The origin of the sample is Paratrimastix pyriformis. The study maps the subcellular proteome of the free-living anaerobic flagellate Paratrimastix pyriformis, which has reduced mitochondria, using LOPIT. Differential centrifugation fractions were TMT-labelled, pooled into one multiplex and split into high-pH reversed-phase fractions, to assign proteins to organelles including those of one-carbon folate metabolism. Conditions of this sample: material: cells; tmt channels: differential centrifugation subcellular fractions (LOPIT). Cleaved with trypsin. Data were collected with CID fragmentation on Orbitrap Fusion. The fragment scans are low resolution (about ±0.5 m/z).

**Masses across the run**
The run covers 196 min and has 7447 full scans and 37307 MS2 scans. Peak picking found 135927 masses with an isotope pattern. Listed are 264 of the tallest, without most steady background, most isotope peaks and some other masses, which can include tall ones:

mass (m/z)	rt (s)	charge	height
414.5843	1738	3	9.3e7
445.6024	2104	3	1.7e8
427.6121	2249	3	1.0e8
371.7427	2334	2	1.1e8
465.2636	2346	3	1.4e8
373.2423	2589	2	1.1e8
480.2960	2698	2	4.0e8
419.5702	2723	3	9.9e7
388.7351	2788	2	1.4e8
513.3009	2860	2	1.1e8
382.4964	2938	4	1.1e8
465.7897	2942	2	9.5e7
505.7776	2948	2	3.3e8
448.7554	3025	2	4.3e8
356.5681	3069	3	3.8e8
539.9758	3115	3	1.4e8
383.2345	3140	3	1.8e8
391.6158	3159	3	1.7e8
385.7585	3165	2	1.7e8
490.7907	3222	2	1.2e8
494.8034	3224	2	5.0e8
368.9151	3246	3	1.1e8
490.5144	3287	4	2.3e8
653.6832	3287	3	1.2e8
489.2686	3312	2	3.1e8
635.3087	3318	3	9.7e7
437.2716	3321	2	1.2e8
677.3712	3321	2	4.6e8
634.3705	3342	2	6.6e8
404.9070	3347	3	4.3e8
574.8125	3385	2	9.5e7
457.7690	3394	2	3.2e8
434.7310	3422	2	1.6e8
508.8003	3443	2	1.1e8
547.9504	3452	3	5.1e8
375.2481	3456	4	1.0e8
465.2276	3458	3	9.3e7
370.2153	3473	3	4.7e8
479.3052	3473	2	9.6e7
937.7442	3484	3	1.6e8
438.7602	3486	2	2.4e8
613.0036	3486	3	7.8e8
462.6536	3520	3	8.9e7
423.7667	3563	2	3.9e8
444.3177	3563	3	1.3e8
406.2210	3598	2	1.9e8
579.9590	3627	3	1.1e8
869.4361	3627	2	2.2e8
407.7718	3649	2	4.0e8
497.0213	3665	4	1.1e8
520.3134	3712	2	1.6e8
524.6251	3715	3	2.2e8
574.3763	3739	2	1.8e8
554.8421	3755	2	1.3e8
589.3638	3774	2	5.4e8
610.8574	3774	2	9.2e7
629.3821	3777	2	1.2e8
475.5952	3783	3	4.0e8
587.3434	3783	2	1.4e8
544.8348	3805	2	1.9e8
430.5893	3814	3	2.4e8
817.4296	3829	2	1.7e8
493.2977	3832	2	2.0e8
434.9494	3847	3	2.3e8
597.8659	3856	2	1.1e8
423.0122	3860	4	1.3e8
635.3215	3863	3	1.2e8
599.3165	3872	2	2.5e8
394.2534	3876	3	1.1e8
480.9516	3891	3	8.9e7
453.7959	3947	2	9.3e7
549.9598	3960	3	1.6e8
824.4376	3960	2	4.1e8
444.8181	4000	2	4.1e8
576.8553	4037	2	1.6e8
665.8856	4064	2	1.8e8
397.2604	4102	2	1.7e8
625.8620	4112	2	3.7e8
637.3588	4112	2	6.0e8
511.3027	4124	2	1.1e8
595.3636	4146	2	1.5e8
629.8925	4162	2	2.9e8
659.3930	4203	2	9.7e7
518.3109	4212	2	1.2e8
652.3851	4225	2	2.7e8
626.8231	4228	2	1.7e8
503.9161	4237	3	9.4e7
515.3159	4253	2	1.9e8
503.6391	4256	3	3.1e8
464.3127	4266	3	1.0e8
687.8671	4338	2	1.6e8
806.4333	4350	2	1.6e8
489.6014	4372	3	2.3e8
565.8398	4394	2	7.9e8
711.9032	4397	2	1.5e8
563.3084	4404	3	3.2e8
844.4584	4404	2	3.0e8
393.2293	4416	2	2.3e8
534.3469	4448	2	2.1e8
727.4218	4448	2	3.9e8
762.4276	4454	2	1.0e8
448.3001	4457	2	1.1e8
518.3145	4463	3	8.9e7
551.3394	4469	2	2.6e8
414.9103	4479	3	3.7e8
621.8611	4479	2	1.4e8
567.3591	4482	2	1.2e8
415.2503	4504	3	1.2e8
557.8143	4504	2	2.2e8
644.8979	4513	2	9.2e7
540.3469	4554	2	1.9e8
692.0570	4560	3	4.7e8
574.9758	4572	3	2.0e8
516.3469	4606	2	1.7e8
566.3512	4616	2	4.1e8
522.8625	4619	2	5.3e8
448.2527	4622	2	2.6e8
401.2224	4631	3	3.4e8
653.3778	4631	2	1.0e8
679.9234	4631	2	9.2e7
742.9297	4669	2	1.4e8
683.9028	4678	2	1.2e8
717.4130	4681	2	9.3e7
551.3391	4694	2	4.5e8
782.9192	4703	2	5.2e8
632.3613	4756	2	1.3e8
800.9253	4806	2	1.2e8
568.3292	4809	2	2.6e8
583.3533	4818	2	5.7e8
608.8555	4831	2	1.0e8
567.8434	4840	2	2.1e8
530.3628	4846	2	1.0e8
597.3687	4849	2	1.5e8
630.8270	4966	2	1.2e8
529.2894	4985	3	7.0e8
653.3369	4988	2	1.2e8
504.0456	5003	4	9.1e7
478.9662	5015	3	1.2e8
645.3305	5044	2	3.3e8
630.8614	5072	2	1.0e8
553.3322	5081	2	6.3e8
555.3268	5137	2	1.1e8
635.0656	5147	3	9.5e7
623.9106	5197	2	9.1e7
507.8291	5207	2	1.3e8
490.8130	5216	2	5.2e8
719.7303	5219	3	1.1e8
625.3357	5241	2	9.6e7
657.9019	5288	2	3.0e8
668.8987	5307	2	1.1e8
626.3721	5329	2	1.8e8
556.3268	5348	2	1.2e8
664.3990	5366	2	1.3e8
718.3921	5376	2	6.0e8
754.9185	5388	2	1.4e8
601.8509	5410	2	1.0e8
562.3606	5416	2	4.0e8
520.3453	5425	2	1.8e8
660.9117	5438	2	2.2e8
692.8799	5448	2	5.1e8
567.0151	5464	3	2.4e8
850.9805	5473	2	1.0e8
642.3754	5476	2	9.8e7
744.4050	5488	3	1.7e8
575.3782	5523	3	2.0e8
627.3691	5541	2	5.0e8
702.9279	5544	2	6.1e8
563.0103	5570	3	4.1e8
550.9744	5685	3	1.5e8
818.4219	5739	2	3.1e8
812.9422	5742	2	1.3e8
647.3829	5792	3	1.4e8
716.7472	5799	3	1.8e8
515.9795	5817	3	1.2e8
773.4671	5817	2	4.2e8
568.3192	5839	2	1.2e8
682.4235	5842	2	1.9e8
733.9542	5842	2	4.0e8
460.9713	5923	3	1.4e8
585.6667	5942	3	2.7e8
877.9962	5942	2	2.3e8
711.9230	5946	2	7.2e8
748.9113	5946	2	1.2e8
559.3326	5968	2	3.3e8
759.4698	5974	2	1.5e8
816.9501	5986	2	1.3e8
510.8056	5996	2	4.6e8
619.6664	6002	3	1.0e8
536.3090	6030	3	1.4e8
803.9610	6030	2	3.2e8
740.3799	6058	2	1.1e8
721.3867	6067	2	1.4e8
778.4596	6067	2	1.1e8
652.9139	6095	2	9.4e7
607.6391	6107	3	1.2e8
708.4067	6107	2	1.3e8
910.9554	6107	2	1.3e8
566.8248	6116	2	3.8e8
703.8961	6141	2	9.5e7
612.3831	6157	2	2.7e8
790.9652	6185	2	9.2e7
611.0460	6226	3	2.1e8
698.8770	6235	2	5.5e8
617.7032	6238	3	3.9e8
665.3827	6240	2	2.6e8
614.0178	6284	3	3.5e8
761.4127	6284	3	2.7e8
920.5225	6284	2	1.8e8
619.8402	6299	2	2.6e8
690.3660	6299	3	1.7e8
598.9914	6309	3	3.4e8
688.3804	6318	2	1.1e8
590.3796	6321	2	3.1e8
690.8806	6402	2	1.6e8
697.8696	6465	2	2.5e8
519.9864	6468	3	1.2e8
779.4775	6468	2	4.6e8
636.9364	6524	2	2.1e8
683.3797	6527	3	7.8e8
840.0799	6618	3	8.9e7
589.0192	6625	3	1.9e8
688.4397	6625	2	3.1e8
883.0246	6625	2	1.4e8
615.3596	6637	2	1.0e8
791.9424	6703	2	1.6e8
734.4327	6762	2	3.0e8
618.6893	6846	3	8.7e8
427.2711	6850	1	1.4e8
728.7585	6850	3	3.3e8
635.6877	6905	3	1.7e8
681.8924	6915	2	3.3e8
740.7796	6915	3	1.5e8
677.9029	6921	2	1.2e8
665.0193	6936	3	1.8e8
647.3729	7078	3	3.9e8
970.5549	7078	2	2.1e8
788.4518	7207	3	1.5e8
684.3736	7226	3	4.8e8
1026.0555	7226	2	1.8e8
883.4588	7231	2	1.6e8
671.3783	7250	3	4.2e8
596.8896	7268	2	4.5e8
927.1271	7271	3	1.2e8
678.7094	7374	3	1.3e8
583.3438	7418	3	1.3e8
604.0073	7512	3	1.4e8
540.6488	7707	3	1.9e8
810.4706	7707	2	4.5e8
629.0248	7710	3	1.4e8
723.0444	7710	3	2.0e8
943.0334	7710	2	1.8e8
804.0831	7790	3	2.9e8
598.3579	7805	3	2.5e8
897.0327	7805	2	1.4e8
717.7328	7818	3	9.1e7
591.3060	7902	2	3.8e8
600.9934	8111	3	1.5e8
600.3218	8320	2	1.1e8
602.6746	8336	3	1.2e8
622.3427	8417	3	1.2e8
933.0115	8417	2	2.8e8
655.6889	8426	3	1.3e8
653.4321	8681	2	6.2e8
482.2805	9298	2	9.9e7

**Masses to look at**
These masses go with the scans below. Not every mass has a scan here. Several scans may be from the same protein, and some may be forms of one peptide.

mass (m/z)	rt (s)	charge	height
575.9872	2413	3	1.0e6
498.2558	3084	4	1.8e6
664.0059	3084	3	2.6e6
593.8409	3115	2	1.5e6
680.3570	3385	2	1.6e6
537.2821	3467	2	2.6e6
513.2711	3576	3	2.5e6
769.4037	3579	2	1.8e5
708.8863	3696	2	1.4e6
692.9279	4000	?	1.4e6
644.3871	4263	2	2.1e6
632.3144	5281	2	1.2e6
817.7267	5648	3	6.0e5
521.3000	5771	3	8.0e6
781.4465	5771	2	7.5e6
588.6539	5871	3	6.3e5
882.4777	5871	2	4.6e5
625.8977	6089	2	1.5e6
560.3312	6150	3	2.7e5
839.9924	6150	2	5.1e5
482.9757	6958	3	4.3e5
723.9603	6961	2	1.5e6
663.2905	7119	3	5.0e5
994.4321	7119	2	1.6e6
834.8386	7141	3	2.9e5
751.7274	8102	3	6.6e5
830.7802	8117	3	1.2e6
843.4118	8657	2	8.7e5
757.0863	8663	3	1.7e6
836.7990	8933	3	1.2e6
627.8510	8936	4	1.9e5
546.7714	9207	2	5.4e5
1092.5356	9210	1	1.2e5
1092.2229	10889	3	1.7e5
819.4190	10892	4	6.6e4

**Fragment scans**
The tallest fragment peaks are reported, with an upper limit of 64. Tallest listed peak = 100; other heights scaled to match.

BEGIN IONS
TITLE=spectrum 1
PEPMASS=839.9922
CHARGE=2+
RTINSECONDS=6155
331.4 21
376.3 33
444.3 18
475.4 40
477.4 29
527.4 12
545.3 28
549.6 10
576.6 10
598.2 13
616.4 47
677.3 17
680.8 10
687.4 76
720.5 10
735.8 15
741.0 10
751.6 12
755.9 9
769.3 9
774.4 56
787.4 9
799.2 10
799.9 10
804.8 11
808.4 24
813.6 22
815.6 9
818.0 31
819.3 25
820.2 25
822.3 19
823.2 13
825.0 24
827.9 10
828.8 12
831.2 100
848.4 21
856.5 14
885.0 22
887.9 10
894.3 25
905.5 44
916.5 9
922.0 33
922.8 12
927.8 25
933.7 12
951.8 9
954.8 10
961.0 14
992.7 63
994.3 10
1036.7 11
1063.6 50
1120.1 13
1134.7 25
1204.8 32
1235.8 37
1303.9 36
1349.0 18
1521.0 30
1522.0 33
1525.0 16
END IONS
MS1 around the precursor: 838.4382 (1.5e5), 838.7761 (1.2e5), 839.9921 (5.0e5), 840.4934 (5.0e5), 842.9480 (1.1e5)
Assignment: [TMT6plex]-TLTAASGPFEVK[TMT6plex]
Reliability: high, 99%
Assignments: 376.3: y1; 475.4: y2; 751.6: y4; 848.4: y5; 905.5: y6; 992.7: y7; 1063.6: y8; 1134.7: y9; 1235.8: y10; 1349.0: y11; 331.4: b1; 444.3: b2; 545.3: b3; 616.4: b4; 687.4: b5; 774.4: b6; 1204.8: b10; 1303.9: b11; 527.4: b3-H2O; 598.2: b4-H2O; 813.6: b7-H2O; 831.2: p-H2O²⁺

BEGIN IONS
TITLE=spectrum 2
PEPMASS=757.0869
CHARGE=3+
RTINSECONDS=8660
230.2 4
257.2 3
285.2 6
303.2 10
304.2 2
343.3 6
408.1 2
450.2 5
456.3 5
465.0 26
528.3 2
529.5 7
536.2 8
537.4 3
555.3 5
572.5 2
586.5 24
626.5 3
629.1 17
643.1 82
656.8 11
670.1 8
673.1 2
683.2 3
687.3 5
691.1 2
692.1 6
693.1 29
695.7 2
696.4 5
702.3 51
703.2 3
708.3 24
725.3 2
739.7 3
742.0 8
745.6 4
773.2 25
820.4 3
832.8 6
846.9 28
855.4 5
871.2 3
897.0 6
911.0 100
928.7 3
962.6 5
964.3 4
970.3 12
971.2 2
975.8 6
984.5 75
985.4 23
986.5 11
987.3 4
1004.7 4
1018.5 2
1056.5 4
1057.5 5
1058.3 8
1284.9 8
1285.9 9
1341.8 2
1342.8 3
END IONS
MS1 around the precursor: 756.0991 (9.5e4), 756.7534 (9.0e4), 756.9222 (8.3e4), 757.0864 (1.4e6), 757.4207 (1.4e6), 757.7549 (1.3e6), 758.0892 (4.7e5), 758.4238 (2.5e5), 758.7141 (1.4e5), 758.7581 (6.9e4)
Assignment: [TMT6plex]-LLK[TMT6plex]DENIPYFQFHF
Reliability: high, 99%
Assignments: 303.2: y2; 450.2: y3; 725.3: y5; 1341.8: y10; 964.3: y13²⁺; 343.3: b1; 456.3: b2; 928.7: b4; 465.0: b4²⁺; 529.5: b5²⁺; 586.5: b6²⁺; 1284.9: b7; 643.1: b7²⁺; 773.2: b9²⁺; 846.9: b10²⁺; 911.0: b11²⁺; 984.5: b12²⁺; 702.3: b13³⁺; 285.2: y2-H2O; 708.3: y5-NH3

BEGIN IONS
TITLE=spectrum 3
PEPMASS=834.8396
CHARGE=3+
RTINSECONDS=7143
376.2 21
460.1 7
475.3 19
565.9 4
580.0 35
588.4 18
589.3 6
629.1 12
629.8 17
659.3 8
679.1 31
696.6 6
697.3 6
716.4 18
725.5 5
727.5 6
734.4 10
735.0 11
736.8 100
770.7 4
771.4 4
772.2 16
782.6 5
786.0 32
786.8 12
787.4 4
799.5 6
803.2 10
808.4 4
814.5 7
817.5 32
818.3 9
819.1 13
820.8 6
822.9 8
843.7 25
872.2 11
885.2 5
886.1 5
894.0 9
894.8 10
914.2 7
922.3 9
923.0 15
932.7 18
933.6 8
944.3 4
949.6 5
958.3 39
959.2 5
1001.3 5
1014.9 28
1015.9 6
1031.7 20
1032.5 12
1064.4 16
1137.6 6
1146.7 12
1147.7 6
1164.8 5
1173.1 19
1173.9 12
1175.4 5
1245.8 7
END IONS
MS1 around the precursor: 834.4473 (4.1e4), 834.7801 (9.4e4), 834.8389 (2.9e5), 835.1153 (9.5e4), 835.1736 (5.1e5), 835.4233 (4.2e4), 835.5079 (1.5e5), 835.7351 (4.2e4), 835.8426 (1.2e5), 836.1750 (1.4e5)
Assignment: [TMT6plex]-TELK[TMT6plex]VEVVDVDTGALVK[TMT6plex]
Reliability: high, 99%
Assignments: 376.2: y1; 475.3: y2; 588.4: y3; 659.3: y4; 716.4: y5; 817.5: y6; 932.7: y7; 1031.7: y8; 1146.7: y9; 1245.8: y10; 786.8: y13²⁺; 460.1: b2; 580.0: b6²⁺; 629.8: b7²⁺; 679.1: b8²⁺; 736.8: b9²⁺; 786.0: b10²⁺; 843.7: b11²⁺; 894.0: b12²⁺; 922.3: b13²⁺; 958.3: b14²⁺; 1014.9: b15²⁺; 1064.4: b16²⁺; 799.5: y6-H2O; 727.5: b9-H2O²⁺; 589.3: y3 iso1; 933.6: y7 iso1; 1032.5: y8 iso1; 1147.7: y9 iso1

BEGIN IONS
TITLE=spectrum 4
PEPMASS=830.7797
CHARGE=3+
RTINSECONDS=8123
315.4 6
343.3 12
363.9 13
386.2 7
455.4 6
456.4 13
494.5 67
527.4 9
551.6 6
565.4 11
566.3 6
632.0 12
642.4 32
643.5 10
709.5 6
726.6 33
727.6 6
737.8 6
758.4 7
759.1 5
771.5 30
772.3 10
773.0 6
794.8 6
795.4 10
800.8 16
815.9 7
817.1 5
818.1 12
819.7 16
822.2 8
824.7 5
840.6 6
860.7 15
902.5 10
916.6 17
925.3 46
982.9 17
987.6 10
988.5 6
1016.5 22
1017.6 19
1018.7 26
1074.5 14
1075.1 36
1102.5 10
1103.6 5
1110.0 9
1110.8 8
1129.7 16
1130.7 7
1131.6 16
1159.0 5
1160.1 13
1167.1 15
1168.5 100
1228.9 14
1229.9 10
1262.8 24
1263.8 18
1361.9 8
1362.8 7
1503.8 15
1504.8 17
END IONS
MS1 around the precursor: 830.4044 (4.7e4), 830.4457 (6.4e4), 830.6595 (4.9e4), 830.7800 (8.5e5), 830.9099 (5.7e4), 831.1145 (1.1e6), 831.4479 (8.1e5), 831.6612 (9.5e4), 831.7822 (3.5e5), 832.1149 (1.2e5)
Assignment: [TMT6plex]-LLADEMNLVC[Carbamidomethyl]DFNPK[TMT6plex]PR
Reliability: high, 99%
Assignments: 726.6: y4; 363.9: y4²⁺; 840.6: y5; 987.6: y6; 494.5: y6²⁺; 1102.5: y7; 1262.8: y8; 632.0: y8²⁺; 1361.9: y9; 795.4: y11²⁺; 860.7: y12²⁺; 925.3: y13²⁺; 982.9: y14²⁺; 1074.5: y16²⁺; 343.3: b1; 456.4: b2; 527.4: b3; 642.4: b4; 771.5: b5; 386.2: b5²⁺; 902.5: b6; 1016.5: b7; 1129.7: b8; 565.4: b8²⁺; 1503.8: b11; 1110.0: b15²⁺; 1159.0: b16²⁺; 709.5: y4-NH3; 643.5: b4 iso1; 727.6: y4 iso1; 772.3: b5 iso1; 988.5: y6 iso1; 1103.6: y7 iso1; 1130.7: b8 iso1; 1263.8: y8 iso1; 1362.8: y9 iso1; 1504.8: b11 iso1

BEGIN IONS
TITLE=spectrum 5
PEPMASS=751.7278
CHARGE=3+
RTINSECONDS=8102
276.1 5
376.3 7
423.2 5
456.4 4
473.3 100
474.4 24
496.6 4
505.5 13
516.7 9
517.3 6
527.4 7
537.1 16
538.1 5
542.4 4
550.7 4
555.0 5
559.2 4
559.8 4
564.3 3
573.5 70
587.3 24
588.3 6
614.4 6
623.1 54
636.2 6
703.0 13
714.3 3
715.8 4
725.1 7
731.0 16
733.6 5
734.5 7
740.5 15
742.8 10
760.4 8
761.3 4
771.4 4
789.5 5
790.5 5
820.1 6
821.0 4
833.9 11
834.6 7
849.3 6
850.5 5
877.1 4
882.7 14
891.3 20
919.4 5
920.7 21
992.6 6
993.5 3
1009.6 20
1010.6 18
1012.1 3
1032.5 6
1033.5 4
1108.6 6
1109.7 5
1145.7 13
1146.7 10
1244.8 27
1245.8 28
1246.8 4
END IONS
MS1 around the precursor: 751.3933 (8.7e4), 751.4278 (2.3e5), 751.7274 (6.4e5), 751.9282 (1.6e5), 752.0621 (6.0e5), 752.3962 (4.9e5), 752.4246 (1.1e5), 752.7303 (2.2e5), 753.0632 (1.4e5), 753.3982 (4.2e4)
Assignment: [TMT6plex]-LLADEM[Oxidation]NLVC[Carbamidomethyl]DFNPK[TMT6plex]
Reliability: high, 99%
Assignments: 376.3: y1; 473.3: y2; 587.3: y3; 734.5: y4; 1009.6: y6; 505.5: y6²⁺; 1108.6: y7; 555.0: y7²⁺; 527.4: b3; 771.4: b5; 1032.5: b7; 516.7: b7²⁺; 1145.7: b8; 573.5: b8²⁺; 1244.8: b9; 623.1: b9²⁺; 703.0: b10²⁺; 760.4: b11²⁺; 833.9: b12²⁺; 891.3: b13²⁺; 474.4: y2 iso1; 588.3: y3 iso1; 1033.5: b7 iso1; 1109.7: y7 iso1; 1146.7: b8 iso1

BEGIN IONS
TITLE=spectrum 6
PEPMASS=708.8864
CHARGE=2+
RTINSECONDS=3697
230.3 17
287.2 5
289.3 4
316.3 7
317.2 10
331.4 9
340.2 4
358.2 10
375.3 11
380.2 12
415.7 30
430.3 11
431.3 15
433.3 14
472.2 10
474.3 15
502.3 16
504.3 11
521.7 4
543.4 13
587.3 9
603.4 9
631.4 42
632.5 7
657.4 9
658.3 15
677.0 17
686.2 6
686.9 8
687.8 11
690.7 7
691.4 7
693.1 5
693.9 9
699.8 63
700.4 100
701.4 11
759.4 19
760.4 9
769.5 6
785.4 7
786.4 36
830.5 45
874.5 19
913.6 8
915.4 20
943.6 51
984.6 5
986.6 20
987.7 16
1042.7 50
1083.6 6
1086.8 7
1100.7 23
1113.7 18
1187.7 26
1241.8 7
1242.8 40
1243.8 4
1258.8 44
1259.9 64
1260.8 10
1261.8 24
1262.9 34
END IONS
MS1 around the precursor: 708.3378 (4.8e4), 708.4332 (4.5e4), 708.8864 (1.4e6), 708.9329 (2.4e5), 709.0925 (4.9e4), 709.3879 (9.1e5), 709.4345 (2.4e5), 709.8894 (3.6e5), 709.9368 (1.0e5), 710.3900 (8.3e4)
Assignment: [TMT6plex]-SNAEQALVAER
Reliability: high, 99%
Assignments: 375.3: y3; 587.3: y5; 658.3: y6; 786.4: y7; 915.4: y8; 986.6: y9; 1100.7: y10; 317.2: b1; 431.3: b2; 502.3: b3; 631.4: b4; 759.4: b5; 830.5: b6; 943.6: b7; 1042.7: b8; 1113.7: b9; 1242.8: b10; 287.2: y2-NH3; 358.2: y3-NH3; 769.5: y7-NH3; 1083.6: y10-NH3; 289.3: a1; 603.4: a4; 474.3: y4 or a3; 699.8: p-H2O²⁺; 632.5: b4 iso1; 760.4: b5 iso1; 987.7: y9 iso1; 1243.8: b10 iso1

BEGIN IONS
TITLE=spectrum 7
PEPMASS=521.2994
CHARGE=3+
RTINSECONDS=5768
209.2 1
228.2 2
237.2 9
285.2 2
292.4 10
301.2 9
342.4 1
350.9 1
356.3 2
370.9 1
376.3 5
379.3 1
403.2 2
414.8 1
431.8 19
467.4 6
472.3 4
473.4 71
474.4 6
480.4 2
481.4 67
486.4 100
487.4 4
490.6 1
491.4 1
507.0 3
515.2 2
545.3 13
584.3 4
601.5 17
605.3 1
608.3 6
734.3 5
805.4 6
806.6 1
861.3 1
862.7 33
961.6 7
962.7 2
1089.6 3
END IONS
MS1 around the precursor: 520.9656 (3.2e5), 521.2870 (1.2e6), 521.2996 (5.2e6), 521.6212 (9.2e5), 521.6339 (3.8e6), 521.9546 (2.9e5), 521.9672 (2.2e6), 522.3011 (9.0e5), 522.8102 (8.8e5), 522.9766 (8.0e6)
Assignment: [TMT6plex]-MMLEAGVQPK[TMT6plex]
Reliability: high, 99%
Assignments: 376.3: y1; 473.4: y2; 237.2: y2²⁺; 601.5: y3; 301.2: y3²⁺; 734.3: b4; 805.4: b5; 403.2: b5²⁺; 862.7: b6; 431.8: b6²⁺; 961.6: b7; 481.4: b7²⁺; 1089.6: b8; 545.3: b8²⁺; 584.3: y3-NH3; 292.4: y3-H2O²⁺; 472.3: b7-H2O²⁺; 474.4: y2 iso1; 806.6: b5 iso1; 962.7: b7 iso1

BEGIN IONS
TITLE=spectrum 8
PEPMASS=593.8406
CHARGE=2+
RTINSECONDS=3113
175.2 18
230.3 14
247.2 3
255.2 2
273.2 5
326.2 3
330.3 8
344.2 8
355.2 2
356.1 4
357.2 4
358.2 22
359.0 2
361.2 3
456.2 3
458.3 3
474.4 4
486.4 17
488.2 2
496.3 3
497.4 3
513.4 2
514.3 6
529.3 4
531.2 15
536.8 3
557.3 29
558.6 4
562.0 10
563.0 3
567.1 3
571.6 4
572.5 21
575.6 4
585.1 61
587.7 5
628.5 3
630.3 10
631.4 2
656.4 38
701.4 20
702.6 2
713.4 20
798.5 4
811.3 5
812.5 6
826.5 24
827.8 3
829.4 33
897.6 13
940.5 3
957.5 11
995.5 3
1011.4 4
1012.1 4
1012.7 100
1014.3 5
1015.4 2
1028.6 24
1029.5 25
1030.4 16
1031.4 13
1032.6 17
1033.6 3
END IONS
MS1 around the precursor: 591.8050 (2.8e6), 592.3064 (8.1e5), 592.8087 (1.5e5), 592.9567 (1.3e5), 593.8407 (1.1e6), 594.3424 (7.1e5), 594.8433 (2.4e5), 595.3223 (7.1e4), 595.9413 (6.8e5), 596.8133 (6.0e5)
Assignment: [TMT6plex]-QQAVGLADR
Reliability: high, 99%
Assignments: 175.2: y1; 361.2: y3; 531.2: y5; 630.3: y6; 701.4: y7; 829.4: y8; 358.2: b1; 486.4: b2; 557.3: b3; 656.4: b4; 713.4: b5; 826.5: b6; 897.6: b7; 1012.7: b8; 273.2: y2-NH3; 344.2: y3-NH3; 456.2: y4-H2O; 514.3: y5-NH3; 812.5: y8-NH3; 995.5: b8-NH3; 330.3: a1; 458.3: a2; 529.3: a3; 798.5: a6; 585.1: p-H2O²⁺; 631.4: y6 iso1

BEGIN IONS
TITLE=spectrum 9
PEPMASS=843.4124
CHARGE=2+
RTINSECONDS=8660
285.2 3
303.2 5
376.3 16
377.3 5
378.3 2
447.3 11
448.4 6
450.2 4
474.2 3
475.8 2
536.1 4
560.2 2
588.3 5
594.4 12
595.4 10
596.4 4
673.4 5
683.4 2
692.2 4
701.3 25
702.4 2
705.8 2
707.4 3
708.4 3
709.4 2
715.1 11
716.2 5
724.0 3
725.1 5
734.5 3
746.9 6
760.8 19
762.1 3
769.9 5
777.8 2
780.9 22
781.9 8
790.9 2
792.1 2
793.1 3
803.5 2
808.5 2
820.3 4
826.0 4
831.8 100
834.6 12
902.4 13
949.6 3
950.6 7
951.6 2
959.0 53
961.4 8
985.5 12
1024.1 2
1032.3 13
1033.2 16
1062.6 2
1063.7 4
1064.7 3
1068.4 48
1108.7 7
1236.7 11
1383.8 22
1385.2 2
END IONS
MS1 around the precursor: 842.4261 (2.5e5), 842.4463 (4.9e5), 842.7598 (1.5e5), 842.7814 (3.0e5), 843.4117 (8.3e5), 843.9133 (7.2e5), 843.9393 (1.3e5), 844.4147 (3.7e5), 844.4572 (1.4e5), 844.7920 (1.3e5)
Against scan 2, the neutral mass is about 583.43 Da lighter. Recurring here: that scan's y2 and y3. Shifted by that mass: scan 2's b7 to 701.3 (b4 here).
Assignment: [TMT6plex]-DENIPYFQFHF
Reliability: high, 99%
Assignments: 303.2: y2; 450.2: y3; 985.5: y7; 474.2: b2; 588.3: b3; 701.3: b4; 961.4: b6; 1108.7: b7; 1236.7: b8; 1383.8: b9; 760.8: b10²⁺; 285.2: y2-H2O; 707.4: y5-H2O; 683.4: b4-H2O; 673.4: a4; 834.6: p-H2O²⁺; 702.4: b4 iso1

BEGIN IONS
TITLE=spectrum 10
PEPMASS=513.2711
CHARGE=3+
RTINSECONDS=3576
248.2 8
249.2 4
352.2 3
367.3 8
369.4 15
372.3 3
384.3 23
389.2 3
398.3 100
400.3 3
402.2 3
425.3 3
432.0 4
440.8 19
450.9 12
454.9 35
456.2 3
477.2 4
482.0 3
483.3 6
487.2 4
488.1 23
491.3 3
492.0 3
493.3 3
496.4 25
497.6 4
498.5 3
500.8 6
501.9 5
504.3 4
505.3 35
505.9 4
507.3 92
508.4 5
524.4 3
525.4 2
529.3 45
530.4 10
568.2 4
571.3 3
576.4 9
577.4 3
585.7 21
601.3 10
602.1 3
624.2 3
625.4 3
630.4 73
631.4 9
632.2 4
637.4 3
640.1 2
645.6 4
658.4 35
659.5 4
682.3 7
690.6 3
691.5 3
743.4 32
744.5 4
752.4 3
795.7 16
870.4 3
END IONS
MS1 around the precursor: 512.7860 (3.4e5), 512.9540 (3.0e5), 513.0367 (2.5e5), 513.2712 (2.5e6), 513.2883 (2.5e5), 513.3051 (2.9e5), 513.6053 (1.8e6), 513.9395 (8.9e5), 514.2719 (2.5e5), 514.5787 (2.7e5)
Assignment: [TMT6plex]-GIEEHLTC[Carbamidomethyl]PPR
Reliability: high, 99%
Assignments: 369.4: y3; 529.3: y4; 630.4: y5; 743.4: y6; 440.8: y7²⁺; 400.3: b2; 658.4: b4; 398.3: b5²⁺; 454.9: b6²⁺; 585.7: b8²⁺; 576.4: b8-H2O²⁺; 496.4: b7-H2O²⁺ or y8-H2O²⁺; 505.3: y8²⁺ or b7²⁺; 507.3: p-H2O³⁺; 530.4: y4 iso1; 631.4: y5 iso1; 659.5: b4 iso1; 744.5: y6 iso1

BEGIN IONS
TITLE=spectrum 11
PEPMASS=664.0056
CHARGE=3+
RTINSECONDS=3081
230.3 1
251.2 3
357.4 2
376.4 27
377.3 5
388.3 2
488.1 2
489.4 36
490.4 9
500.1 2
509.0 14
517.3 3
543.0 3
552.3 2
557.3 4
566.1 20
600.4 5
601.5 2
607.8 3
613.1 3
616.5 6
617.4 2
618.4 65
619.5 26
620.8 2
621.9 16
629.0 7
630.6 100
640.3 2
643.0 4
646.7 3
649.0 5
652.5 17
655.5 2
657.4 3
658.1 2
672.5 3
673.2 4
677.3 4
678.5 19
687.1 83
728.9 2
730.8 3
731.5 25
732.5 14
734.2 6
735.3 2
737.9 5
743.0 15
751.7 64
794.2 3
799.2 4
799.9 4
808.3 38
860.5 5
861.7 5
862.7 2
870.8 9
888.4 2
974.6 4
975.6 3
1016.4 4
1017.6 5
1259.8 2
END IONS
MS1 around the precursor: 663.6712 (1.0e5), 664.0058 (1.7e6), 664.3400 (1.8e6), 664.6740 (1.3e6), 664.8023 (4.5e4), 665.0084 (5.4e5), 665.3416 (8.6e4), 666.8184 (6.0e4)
Assignment: LHHEC[Carbamidomethyl]GPGQNEIELK[TMT6plex]
Reliability: high, 99%
Assignments: 376.4: y1; 489.4: y2; 618.4: y3; 731.5: y4; 860.5: y5; 974.6: y6; 629.0: y9²⁺; 657.4: y10²⁺; 870.8: y13²⁺; 251.2: b2; 388.3: b3; 517.3: b4; 677.3: b5; 734.2: b6; 888.4: b8; 1016.4: b9; 509.0: b9²⁺; 566.1: b10²⁺; 630.6: b11²⁺; 687.1: b12²⁺; 751.7: b13²⁺; 808.3: b14²⁺; 600.4: y3-H2O; 377.3: y1 iso1; 490.4: y2 iso1; 601.5: y3-H2O iso1; 619.5: y3 iso1; 732.5: y4 iso1; 735.3: b6 iso1

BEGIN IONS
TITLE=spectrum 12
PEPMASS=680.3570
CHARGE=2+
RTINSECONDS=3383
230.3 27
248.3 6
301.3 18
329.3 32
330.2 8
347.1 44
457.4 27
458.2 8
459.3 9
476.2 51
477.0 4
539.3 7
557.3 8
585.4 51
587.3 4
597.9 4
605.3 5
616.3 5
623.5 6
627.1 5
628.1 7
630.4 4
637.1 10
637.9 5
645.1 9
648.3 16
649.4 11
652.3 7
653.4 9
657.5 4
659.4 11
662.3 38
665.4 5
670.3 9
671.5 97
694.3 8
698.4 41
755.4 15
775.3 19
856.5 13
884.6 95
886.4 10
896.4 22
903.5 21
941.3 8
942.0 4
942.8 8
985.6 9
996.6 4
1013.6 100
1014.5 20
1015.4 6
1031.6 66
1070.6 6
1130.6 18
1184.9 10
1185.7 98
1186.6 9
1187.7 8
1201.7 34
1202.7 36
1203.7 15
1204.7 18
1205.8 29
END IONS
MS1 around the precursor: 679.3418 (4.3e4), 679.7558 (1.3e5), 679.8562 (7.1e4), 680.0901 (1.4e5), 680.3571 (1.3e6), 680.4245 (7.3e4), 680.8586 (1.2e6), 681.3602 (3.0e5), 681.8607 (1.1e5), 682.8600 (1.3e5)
Assignment: [TMT6plex]-VQQLGEEGDR
Reliability: high, 99%
Assignments: 347.1: y3; 476.2: y4; 605.3: y5; 662.3: y6; 775.3: y7; 903.5: y8; 1031.6: y9; 329.3: b1; 457.4: b2; 585.4: b3; 698.4: b4; 755.4: b5; 884.6: b6; 1013.6: b7; 1070.6: b8; 1185.7: b9; 459.3: y4-NH3; 587.3: y5-H2O; 886.4: y8-NH3; 996.6: b7-NH3; 301.3: a1; 557.3: a3; 985.6: a7; 671.5: p-H2O²⁺; 1014.5: b7 iso1; 1186.6: b9 iso1

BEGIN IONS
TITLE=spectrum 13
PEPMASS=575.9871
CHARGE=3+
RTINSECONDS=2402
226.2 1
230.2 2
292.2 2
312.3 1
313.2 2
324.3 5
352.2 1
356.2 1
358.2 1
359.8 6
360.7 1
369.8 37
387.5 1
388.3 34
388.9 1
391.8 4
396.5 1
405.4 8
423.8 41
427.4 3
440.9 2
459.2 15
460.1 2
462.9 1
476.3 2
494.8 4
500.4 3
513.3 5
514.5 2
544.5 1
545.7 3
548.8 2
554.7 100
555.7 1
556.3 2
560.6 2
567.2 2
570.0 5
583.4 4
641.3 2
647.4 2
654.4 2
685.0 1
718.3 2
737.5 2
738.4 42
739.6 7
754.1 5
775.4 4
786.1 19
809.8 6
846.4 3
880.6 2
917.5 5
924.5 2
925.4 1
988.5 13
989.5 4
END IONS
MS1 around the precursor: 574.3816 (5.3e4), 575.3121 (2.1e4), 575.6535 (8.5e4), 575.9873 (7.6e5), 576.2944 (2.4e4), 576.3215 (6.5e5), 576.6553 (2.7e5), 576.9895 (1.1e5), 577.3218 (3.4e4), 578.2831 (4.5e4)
Assignment: [TMT6plex]-QAAM[Oxidation]AGAAAPQK[TMT6plex]H
Reliability: high, 99%
Assignments: 513.3: y2; 738.4: y4; 369.8: y4²⁺; 405.4: y5²⁺; 880.6: y6; 440.9: y6²⁺; 500.4: b3; 647.4: b4; 775.4: b6; 388.3: b6²⁺; 846.4: b7; 423.8: b7²⁺; 917.5: b8; 459.2: b8²⁺; 988.5: b9; 494.8: b9²⁺; 786.1: b12²⁺; 514.5: y2 iso1; 739.6: y4 iso1; 989.5: b9 iso1

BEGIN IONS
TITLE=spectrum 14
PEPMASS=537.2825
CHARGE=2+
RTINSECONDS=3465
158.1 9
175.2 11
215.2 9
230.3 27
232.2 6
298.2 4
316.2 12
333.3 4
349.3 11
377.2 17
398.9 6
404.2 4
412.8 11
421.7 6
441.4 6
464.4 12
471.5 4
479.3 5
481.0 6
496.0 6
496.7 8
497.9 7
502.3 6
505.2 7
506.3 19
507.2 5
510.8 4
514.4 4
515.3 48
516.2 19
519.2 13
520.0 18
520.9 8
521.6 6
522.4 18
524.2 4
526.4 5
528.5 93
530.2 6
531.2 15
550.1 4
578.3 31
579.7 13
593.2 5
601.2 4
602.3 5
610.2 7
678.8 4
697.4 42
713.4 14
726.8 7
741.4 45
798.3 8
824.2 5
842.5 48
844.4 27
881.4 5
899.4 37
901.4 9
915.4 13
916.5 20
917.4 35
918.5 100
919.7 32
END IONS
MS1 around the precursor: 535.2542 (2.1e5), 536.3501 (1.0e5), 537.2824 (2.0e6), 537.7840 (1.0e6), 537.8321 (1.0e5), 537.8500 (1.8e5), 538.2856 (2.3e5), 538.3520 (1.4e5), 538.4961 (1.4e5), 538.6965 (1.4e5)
Assignment: [TMT6plex]-FSNYTGR
Reliability: high, 99%
Assignments: 175.2: y1; 232.2: y2; 333.3: y3; 610.2: y5; 697.4: y6; 377.2: b1; 464.4: b2; 578.3: b3; 741.4: b4; 842.5: b5; 899.4: b6; 158.1: y1-NH3; 215.2: y2-NH3; 316.2: y3-NH3; 479.3: y4-NH3; 593.2: y5-NH3; 881.4: b6-H2O; 349.3: a1; 713.4: a4; 528.5: p-H2O²⁺

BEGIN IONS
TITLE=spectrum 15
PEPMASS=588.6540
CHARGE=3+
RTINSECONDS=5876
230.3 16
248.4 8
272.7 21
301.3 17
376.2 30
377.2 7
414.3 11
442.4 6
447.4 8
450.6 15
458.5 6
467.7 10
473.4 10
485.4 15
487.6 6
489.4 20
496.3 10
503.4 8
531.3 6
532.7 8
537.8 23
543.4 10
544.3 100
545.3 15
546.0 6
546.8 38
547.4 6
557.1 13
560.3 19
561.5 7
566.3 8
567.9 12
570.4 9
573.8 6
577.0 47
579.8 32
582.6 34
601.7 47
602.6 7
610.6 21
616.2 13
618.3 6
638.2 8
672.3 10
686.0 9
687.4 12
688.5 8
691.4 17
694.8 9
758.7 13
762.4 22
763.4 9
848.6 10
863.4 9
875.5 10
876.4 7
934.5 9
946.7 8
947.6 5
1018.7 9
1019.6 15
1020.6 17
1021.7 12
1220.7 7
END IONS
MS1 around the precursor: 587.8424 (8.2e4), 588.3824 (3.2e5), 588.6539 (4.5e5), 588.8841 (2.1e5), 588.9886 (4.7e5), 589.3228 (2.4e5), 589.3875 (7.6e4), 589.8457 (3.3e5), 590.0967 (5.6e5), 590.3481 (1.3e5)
Assignment: [TMT6plex]-WDFGQAGTQPAK[TMT6plex]
Reliability: high, 99%
Assignments: 376.2: y1; 447.4: y2; 544.3: y3; 272.7: y3²⁺; 672.3: y4; 531.3: b2; 863.4: b5; 934.5: b6; 467.7: b6²⁺; 496.3: b7²⁺; 546.8: b8²⁺; 1220.7: b9; 694.8: b11²⁺; 442.4: y7-H2O²⁺; 537.8: b8-H2O²⁺; 601.7: b9-H2O²⁺; 686.0: b11-H2O²⁺; 503.4: a2; 582.6: p-H2O³⁺; 377.2: y1 iso1; 545.3: y3 iso1

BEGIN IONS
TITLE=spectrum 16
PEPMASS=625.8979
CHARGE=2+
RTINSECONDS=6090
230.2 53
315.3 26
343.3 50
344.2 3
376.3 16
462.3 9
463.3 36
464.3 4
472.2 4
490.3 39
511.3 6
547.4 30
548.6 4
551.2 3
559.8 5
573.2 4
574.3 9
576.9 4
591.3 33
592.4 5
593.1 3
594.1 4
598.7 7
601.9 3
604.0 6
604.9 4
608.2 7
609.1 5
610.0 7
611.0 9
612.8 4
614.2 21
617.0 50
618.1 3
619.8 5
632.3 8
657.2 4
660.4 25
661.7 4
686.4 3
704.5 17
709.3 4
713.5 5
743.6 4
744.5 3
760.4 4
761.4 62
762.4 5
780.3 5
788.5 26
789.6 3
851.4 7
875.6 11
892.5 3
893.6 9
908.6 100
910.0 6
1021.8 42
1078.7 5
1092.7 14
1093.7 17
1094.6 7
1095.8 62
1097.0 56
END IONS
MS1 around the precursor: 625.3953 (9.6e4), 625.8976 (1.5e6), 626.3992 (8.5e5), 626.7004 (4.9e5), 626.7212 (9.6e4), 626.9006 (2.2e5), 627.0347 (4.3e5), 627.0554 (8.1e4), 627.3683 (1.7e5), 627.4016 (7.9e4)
Assignment: [TMT6plex]-LFGLQSK[TMT6plex]
Reliability: high, 99%
Assignments: 376.3: y1; 463.3: y2; 591.3: y3; 704.5: y4; 761.4: y5; 908.6: y6; 343.3: b1; 490.3: b2; 547.4: b3; 660.4: b4; 788.5: b5; 875.6: b6; 574.3: y3-NH3; 686.4: y4-H2O; 315.3: a1; 462.3: a2; 617.0: p-H2O²⁺; 464.3: y2 iso1; 592.4: y3 iso1; 762.4: y5 iso1; 789.6: b5 iso1

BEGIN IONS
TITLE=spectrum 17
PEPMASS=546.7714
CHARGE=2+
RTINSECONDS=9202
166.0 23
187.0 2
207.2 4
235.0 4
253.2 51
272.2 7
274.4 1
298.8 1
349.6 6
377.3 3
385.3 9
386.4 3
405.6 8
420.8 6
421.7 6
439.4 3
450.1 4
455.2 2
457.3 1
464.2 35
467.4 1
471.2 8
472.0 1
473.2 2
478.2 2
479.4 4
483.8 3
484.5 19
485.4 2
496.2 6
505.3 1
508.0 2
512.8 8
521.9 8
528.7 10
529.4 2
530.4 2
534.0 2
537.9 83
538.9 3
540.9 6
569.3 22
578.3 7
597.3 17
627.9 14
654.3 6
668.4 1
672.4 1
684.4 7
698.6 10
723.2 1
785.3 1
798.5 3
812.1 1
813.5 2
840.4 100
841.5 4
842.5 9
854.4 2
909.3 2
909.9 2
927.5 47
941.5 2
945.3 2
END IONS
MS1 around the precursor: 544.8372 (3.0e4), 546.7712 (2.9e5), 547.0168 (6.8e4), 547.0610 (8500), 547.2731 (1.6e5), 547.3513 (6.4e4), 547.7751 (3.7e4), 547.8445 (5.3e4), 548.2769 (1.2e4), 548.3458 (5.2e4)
Assignment: [TMT6plex]-FGYGWSF
Reliability: high, 98%
Assignments: 166.0: y1; 253.2: y2; 496.2: y4; 377.3: b1; 597.3: b3; 654.3: b4; 840.4: b5; 927.5: b6; 235.0: y2-H2O; 478.2: y4-H2O; 569.3: a3; 537.9: p-H2O²⁺; 841.5: b5 iso1

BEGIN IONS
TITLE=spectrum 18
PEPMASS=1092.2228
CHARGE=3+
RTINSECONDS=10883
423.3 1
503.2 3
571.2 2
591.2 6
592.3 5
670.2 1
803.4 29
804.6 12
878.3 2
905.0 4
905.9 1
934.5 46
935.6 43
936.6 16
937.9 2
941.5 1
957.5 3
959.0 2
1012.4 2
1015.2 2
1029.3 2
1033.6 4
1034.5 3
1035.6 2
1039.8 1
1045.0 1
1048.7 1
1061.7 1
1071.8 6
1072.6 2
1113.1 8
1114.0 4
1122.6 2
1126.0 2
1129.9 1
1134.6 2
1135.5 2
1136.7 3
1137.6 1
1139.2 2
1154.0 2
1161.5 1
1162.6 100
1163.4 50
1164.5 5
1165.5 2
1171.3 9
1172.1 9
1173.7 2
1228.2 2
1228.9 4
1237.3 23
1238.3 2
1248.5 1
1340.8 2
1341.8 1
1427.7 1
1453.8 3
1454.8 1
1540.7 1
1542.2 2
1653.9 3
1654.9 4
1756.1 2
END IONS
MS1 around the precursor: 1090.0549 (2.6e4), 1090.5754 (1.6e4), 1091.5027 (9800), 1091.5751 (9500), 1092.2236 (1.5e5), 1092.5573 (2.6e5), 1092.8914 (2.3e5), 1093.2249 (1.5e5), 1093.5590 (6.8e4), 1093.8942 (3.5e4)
Assignment: [TMT6plex]-SGFGVDGSSIGFLSITASDLTVMPDPATFR
Reliability: fairly high, 90%
Assignments: 803.4: y7; 934.5: y8; 1033.6: y9; 1136.7: b10; 1340.8: b12; 1453.8: b13; 1653.9: b15; 878.3: b16²⁺; 1171.3: b22²⁺; 1162.6: b22-H2O²⁺; 804.6: y7 iso1; 1034.5: y9 iso1; 1137.6: b10 iso1; 1341.8: b12 iso1; 1454.8: b13 iso1

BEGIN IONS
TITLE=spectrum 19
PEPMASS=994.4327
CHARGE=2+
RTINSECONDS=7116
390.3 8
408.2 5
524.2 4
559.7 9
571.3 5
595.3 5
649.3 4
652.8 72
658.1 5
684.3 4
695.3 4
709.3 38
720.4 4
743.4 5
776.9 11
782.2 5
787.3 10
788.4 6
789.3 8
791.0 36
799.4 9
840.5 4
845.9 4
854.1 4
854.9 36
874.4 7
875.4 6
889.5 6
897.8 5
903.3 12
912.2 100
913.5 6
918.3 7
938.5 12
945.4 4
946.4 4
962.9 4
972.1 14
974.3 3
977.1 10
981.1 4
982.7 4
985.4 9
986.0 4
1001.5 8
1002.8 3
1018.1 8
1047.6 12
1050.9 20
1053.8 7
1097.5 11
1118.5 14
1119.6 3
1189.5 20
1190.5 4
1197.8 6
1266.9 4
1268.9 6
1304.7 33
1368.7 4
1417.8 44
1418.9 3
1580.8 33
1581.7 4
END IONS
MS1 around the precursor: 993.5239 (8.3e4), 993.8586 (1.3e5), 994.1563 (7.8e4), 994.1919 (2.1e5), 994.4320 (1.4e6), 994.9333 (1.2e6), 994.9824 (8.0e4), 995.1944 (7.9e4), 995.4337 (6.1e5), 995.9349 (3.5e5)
Assignment: [TMT6plex]-MHC[Carbamidomethyl]MEEAADLYQNF
Reliability: high, 99%
Assignments: 408.2: y3; 571.3: y4; 684.3: y5; 799.4: y6; 789.3: b4; 918.3: b5; 1047.6: b6; 1118.5: b7; 1189.5: b8; 1304.7: b9; 652.8: b9²⁺; 1417.8: b10; 709.3: b10²⁺; 1580.8: b11; 791.0: b11²⁺; 854.9: b12²⁺; 912.2: b13²⁺; 390.3: y3-H2O; 985.4: p-H2O²⁺; 1119.6: b7 iso1; 1190.5: b8 iso1; 1418.9: b10 iso1; 1581.7: b11 iso1

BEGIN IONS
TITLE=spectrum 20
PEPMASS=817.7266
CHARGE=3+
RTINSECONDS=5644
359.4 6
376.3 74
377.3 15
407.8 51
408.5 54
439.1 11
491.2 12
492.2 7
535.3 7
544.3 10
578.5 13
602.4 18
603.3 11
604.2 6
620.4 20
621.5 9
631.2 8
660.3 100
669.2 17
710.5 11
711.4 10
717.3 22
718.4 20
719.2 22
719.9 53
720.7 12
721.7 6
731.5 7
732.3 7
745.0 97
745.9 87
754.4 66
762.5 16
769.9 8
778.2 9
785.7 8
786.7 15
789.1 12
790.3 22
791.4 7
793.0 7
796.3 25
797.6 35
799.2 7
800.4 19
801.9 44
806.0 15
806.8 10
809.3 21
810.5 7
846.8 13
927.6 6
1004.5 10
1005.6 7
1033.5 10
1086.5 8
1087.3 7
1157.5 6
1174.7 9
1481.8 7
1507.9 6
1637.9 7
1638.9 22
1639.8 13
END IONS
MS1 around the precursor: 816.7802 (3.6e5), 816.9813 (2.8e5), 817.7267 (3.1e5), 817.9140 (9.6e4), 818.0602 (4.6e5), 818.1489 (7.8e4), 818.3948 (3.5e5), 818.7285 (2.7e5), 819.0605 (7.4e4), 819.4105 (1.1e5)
Assignment: [TMT6plex]-DGSYM[Oxidation]DTASYTSLPPEDK[TMT6plex]
Reliability: high, 99%
Assignments: 376.3: y1; 491.2: y2; 620.4: y3; 717.3: y4; 407.8: y5²⁺; 927.6: y6; 719.2: y11²⁺; 799.2: b5; 1086.5: b8; 669.2: b10²⁺; 1637.9: b13; 602.4: y3-H2O; 796.3: y5-H2O; 578.5: b9-H2O²⁺; 810.5: b13-H2O²⁺; 377.3: y1 iso1; 621.5: y3 iso1; 1087.3: b8 iso1

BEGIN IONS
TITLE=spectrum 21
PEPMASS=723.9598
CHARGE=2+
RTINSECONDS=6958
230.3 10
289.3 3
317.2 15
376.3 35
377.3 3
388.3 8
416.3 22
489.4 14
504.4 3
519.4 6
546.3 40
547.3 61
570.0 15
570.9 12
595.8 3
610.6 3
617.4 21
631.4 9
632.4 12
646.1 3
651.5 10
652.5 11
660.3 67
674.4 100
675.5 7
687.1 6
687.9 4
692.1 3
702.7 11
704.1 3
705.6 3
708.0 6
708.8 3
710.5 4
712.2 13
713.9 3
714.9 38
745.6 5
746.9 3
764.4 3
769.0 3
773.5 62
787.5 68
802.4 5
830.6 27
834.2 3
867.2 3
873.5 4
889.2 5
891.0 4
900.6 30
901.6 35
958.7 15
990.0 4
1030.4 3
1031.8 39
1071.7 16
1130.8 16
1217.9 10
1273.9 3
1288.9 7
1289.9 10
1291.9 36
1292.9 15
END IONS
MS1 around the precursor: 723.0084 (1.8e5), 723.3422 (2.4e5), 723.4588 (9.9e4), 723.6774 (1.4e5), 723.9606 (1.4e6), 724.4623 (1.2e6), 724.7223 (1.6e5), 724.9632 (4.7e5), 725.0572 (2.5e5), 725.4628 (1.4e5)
Assignment: [TMT6plex]-SVMILGAGLK[TMT6plex]
Reliability: high, 99%
Assignments: 376.3: y1; 489.4: y2; 546.3: y3; 617.4: y4; 674.4: y5; 787.5: y6; 900.6: y7; 1031.8: y8; 1130.8: y9; 317.2: b1; 416.3: b2; 547.3: b3; 660.3: b4; 773.5: b5; 830.6: b6; 901.6: b7; 958.7: b8; 1071.7: b9; 289.3: a1; 388.3: a2; 519.4: a3; 632.4: a4; 745.6: a5; 873.5: a7; 714.9: p-H2O²⁺; 377.3: y1 iso1; 675.5: y5 iso1

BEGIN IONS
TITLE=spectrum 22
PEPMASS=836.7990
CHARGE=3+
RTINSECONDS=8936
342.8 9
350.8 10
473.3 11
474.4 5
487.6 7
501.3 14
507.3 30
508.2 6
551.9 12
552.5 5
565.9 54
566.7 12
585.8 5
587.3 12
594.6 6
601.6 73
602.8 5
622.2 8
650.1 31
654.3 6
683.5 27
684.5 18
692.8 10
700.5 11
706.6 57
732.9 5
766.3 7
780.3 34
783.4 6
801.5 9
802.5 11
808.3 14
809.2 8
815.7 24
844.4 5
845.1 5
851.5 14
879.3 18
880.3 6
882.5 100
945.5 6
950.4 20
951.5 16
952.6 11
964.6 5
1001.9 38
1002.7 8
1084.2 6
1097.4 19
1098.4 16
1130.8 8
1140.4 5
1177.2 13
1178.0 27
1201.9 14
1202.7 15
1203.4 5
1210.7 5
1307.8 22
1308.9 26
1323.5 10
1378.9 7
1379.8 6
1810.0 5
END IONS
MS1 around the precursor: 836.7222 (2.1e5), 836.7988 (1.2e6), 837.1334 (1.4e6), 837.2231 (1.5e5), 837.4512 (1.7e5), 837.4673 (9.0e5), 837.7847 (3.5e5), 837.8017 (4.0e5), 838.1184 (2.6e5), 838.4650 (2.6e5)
Assignment: [TMT6plex]-LK[TMT6plex]PGFEAPIFAAWDFANR
Reliability: high, 99%
Assignments: 507.3: y4; 622.2: y5; 808.3: y6; 879.3: y7; 950.4: y8; 1097.4: y9; 1210.7: y10; 1307.8: y11; 654.3: y11²⁺; 1378.9: y12; 700.5: b2; 350.8: b2²⁺; 501.3: b5²⁺; 1130.8: b6; 565.9: b6²⁺; 1201.9: b7; 601.6: b7²⁺; 650.1: b8²⁺; 706.6: b9²⁺; 780.3: b10²⁺; 815.7: b11²⁺; 683.5: b2-NH3; 1001.9: b14²⁺ or b5; 508.2: y4 iso1; 809.2: y6 iso1; 880.3: y7 iso1; 1098.4: y9 iso1; 1379.8: y12 iso1

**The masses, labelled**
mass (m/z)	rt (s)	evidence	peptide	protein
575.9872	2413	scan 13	[TMT6plex]-QAAM[Oxidation]AGAAAPQK[TMT6plex]H	Glutamine synthetase (A0ABQ8UJ02)
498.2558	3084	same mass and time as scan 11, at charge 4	LHHEC[Carbamidomethyl]GPGQNEIELK[TMT6plex]	Glutamine synthetase (A0ABQ8UJ02)
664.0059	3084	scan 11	LHHEC[Carbamidomethyl]GPGQNEIELK[TMT6plex]	Glutamine synthetase (A0ABQ8UJ02)
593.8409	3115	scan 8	[TMT6plex]-QQAVGLADR	Uncharacterized protein (A0ABQ8U8E3)
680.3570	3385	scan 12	[TMT6plex]-VQQLGEEGDR	Uncharacterized protein (A0ABQ8U8E3)
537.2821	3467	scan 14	[TMT6plex]-FSNYTGR	Glutamine synthetase (A0ABQ8UJ02)
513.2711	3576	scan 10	[TMT6plex]-GIEEHLTC[Carbamidomethyl]PPR	Glutamine synthetase (A0ABQ8UJ02)
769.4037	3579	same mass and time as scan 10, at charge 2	[TMT6plex]-GIEEHLTC[Carbamidomethyl]PPR	Glutamine synthetase (A0ABQ8UJ02)
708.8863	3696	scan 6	[TMT6plex]-SNAEQALVAER	Uncharacterized protein (A0ABQ8U8E3)
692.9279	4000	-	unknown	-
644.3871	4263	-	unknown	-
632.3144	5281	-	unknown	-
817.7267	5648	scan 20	[TMT6plex]-DGSYM[Oxidation]DTASYTSLPPEDK[TMT6plex]	Glutamine synthetase (A0ABQ8UJ02)
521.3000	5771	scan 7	[TMT6plex]-MMLEAGVQPK[TMT6plex]	Glutamine synthetase (A0ABQ8UJ02)
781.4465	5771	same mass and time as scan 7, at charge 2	[TMT6plex]-MMLEAGVQPK[TMT6plex]	Glutamine synthetase (A0ABQ8UJ02)
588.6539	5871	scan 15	[TMT6plex]-WDFGQAGTQPAK[TMT6plex]	G-patch domain-containing protein (A0ABQ8UZT8)
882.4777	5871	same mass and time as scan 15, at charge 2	[TMT6plex]-WDFGQAGTQPAK[TMT6plex]	G-patch domain-containing protein (A0ABQ8UZT8)
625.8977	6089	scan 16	[TMT6plex]-LFGLQSK[TMT6plex]	G-patch domain-containing protein (A0ABQ8UZT8)
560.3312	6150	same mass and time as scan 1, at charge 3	[TMT6plex]-TLTAASGPFEVK[TMT6plex]	Uncharacterized protein (A0ABQ8URS9)
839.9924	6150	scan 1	[TMT6plex]-TLTAASGPFEVK[TMT6plex]	Uncharacterized protein (A0ABQ8URS9)
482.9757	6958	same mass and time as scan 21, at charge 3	[TMT6plex]-SVMILGAGLK[TMT6plex]	Glutamine synthetase (A0ABQ8UJ02)
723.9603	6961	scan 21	[TMT6plex]-SVMILGAGLK[TMT6plex]	Glutamine synthetase (A0ABQ8UJ02)
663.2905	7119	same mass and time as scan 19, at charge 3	[TMT6plex]-MHC[Carbamidomethyl]MEEAADLYQNF	Glutamine synthetase (A0ABQ8UJ02)
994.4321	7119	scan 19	[TMT6plex]-MHC[Carbamidomethyl]MEEAADLYQNF	Glutamine synthetase (A0ABQ8UJ02)
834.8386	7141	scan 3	[TMT6plex]-TELK[TMT6plex]VEVVDVDTGALVK[TMT6plex]	Uncharacterized protein (A0ABQ8URS9)
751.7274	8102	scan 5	[TMT6plex]-LLADEM[Oxidation]NLVC[Carbamidomethyl]DFNPK[TMT6plex]	Glutamine synthetase (A0ABQ8UJ02)
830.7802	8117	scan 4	[TMT6plex]-LLADEMNLVC[Carbamidomethyl]DFNPK[TMT6plex]PR	Glutamine synthetase (A0ABQ8UJ02)
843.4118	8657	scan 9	[TMT6plex]-DENIPYFQFHF	Glutamine synthetase (A0ABQ8UJ02)
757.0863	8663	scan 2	[TMT6plex]-LLK[TMT6plex]DENIPYFQFHF	Glutamine synthetase (A0ABQ8UJ02)
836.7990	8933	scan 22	[TMT6plex]-LK[TMT6plex]PGFEAPIFAAWDFANR	Glutamine synthetase (A0ABQ8UJ02)
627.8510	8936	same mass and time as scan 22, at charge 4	[TMT6plex]-LK[TMT6plex]PGFEAPIFAAWDFANR	Glutamine synthetase (A0ABQ8UJ02)
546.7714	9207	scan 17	[TMT6plex]-FGYGWSF	Glutamine synthetase (A0ABQ8UJ02)
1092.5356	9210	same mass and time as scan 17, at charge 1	[TMT6plex]-FGYGWSF	Glutamine synthetase (A0ABQ8UJ02)
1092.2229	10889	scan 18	[TMT6plex]-SGFGVDGSSIGFLSITASDLTVMPDPATFR	Glutamine synthetase (A0ABQ8UJ02)
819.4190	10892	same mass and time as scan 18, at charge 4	[TMT6plex]-SGFGVDGSSIGFLSITASDLTVMPDPATFR	Glutamine synthetase (A0ABQ8UJ02)

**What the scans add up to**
- Scans 1 and 3: 2 peptides of Uncharacterized protein (PAPYR_1508, A0ABQ8URS9). These scans cover residues 189-200 and 226-242 of its 703 residues.
- Scans 2, 4, 5, 7, 9, 10, 11, 13, 14, 17, 18, 19, 20, 21 and 22: 15 peptides of Glutamine synthetase (PAPYR_6825, A0ABQ8UJ02). These scans cover residues 20-53, 56-85, 94-100, 145-162, 173-182, 184-198, 218-234, 296-313, 347-367 and 423-435 of its 435 residues.
- Scans 6, 8 and 12: 3 peptides of Uncharacterized protein (PAPYR_11871, A0ABQ8U8E3). These scans cover residues 832-842, 896-904 and 965-974 of its 1566 residues.
- Scans 15 and 16: 2 peptides of G-patch domain-containing protein (PAPYR_344, A0ABQ8UZT8). These scans cover residues 637-648 and 688-694 of its 1221 residues.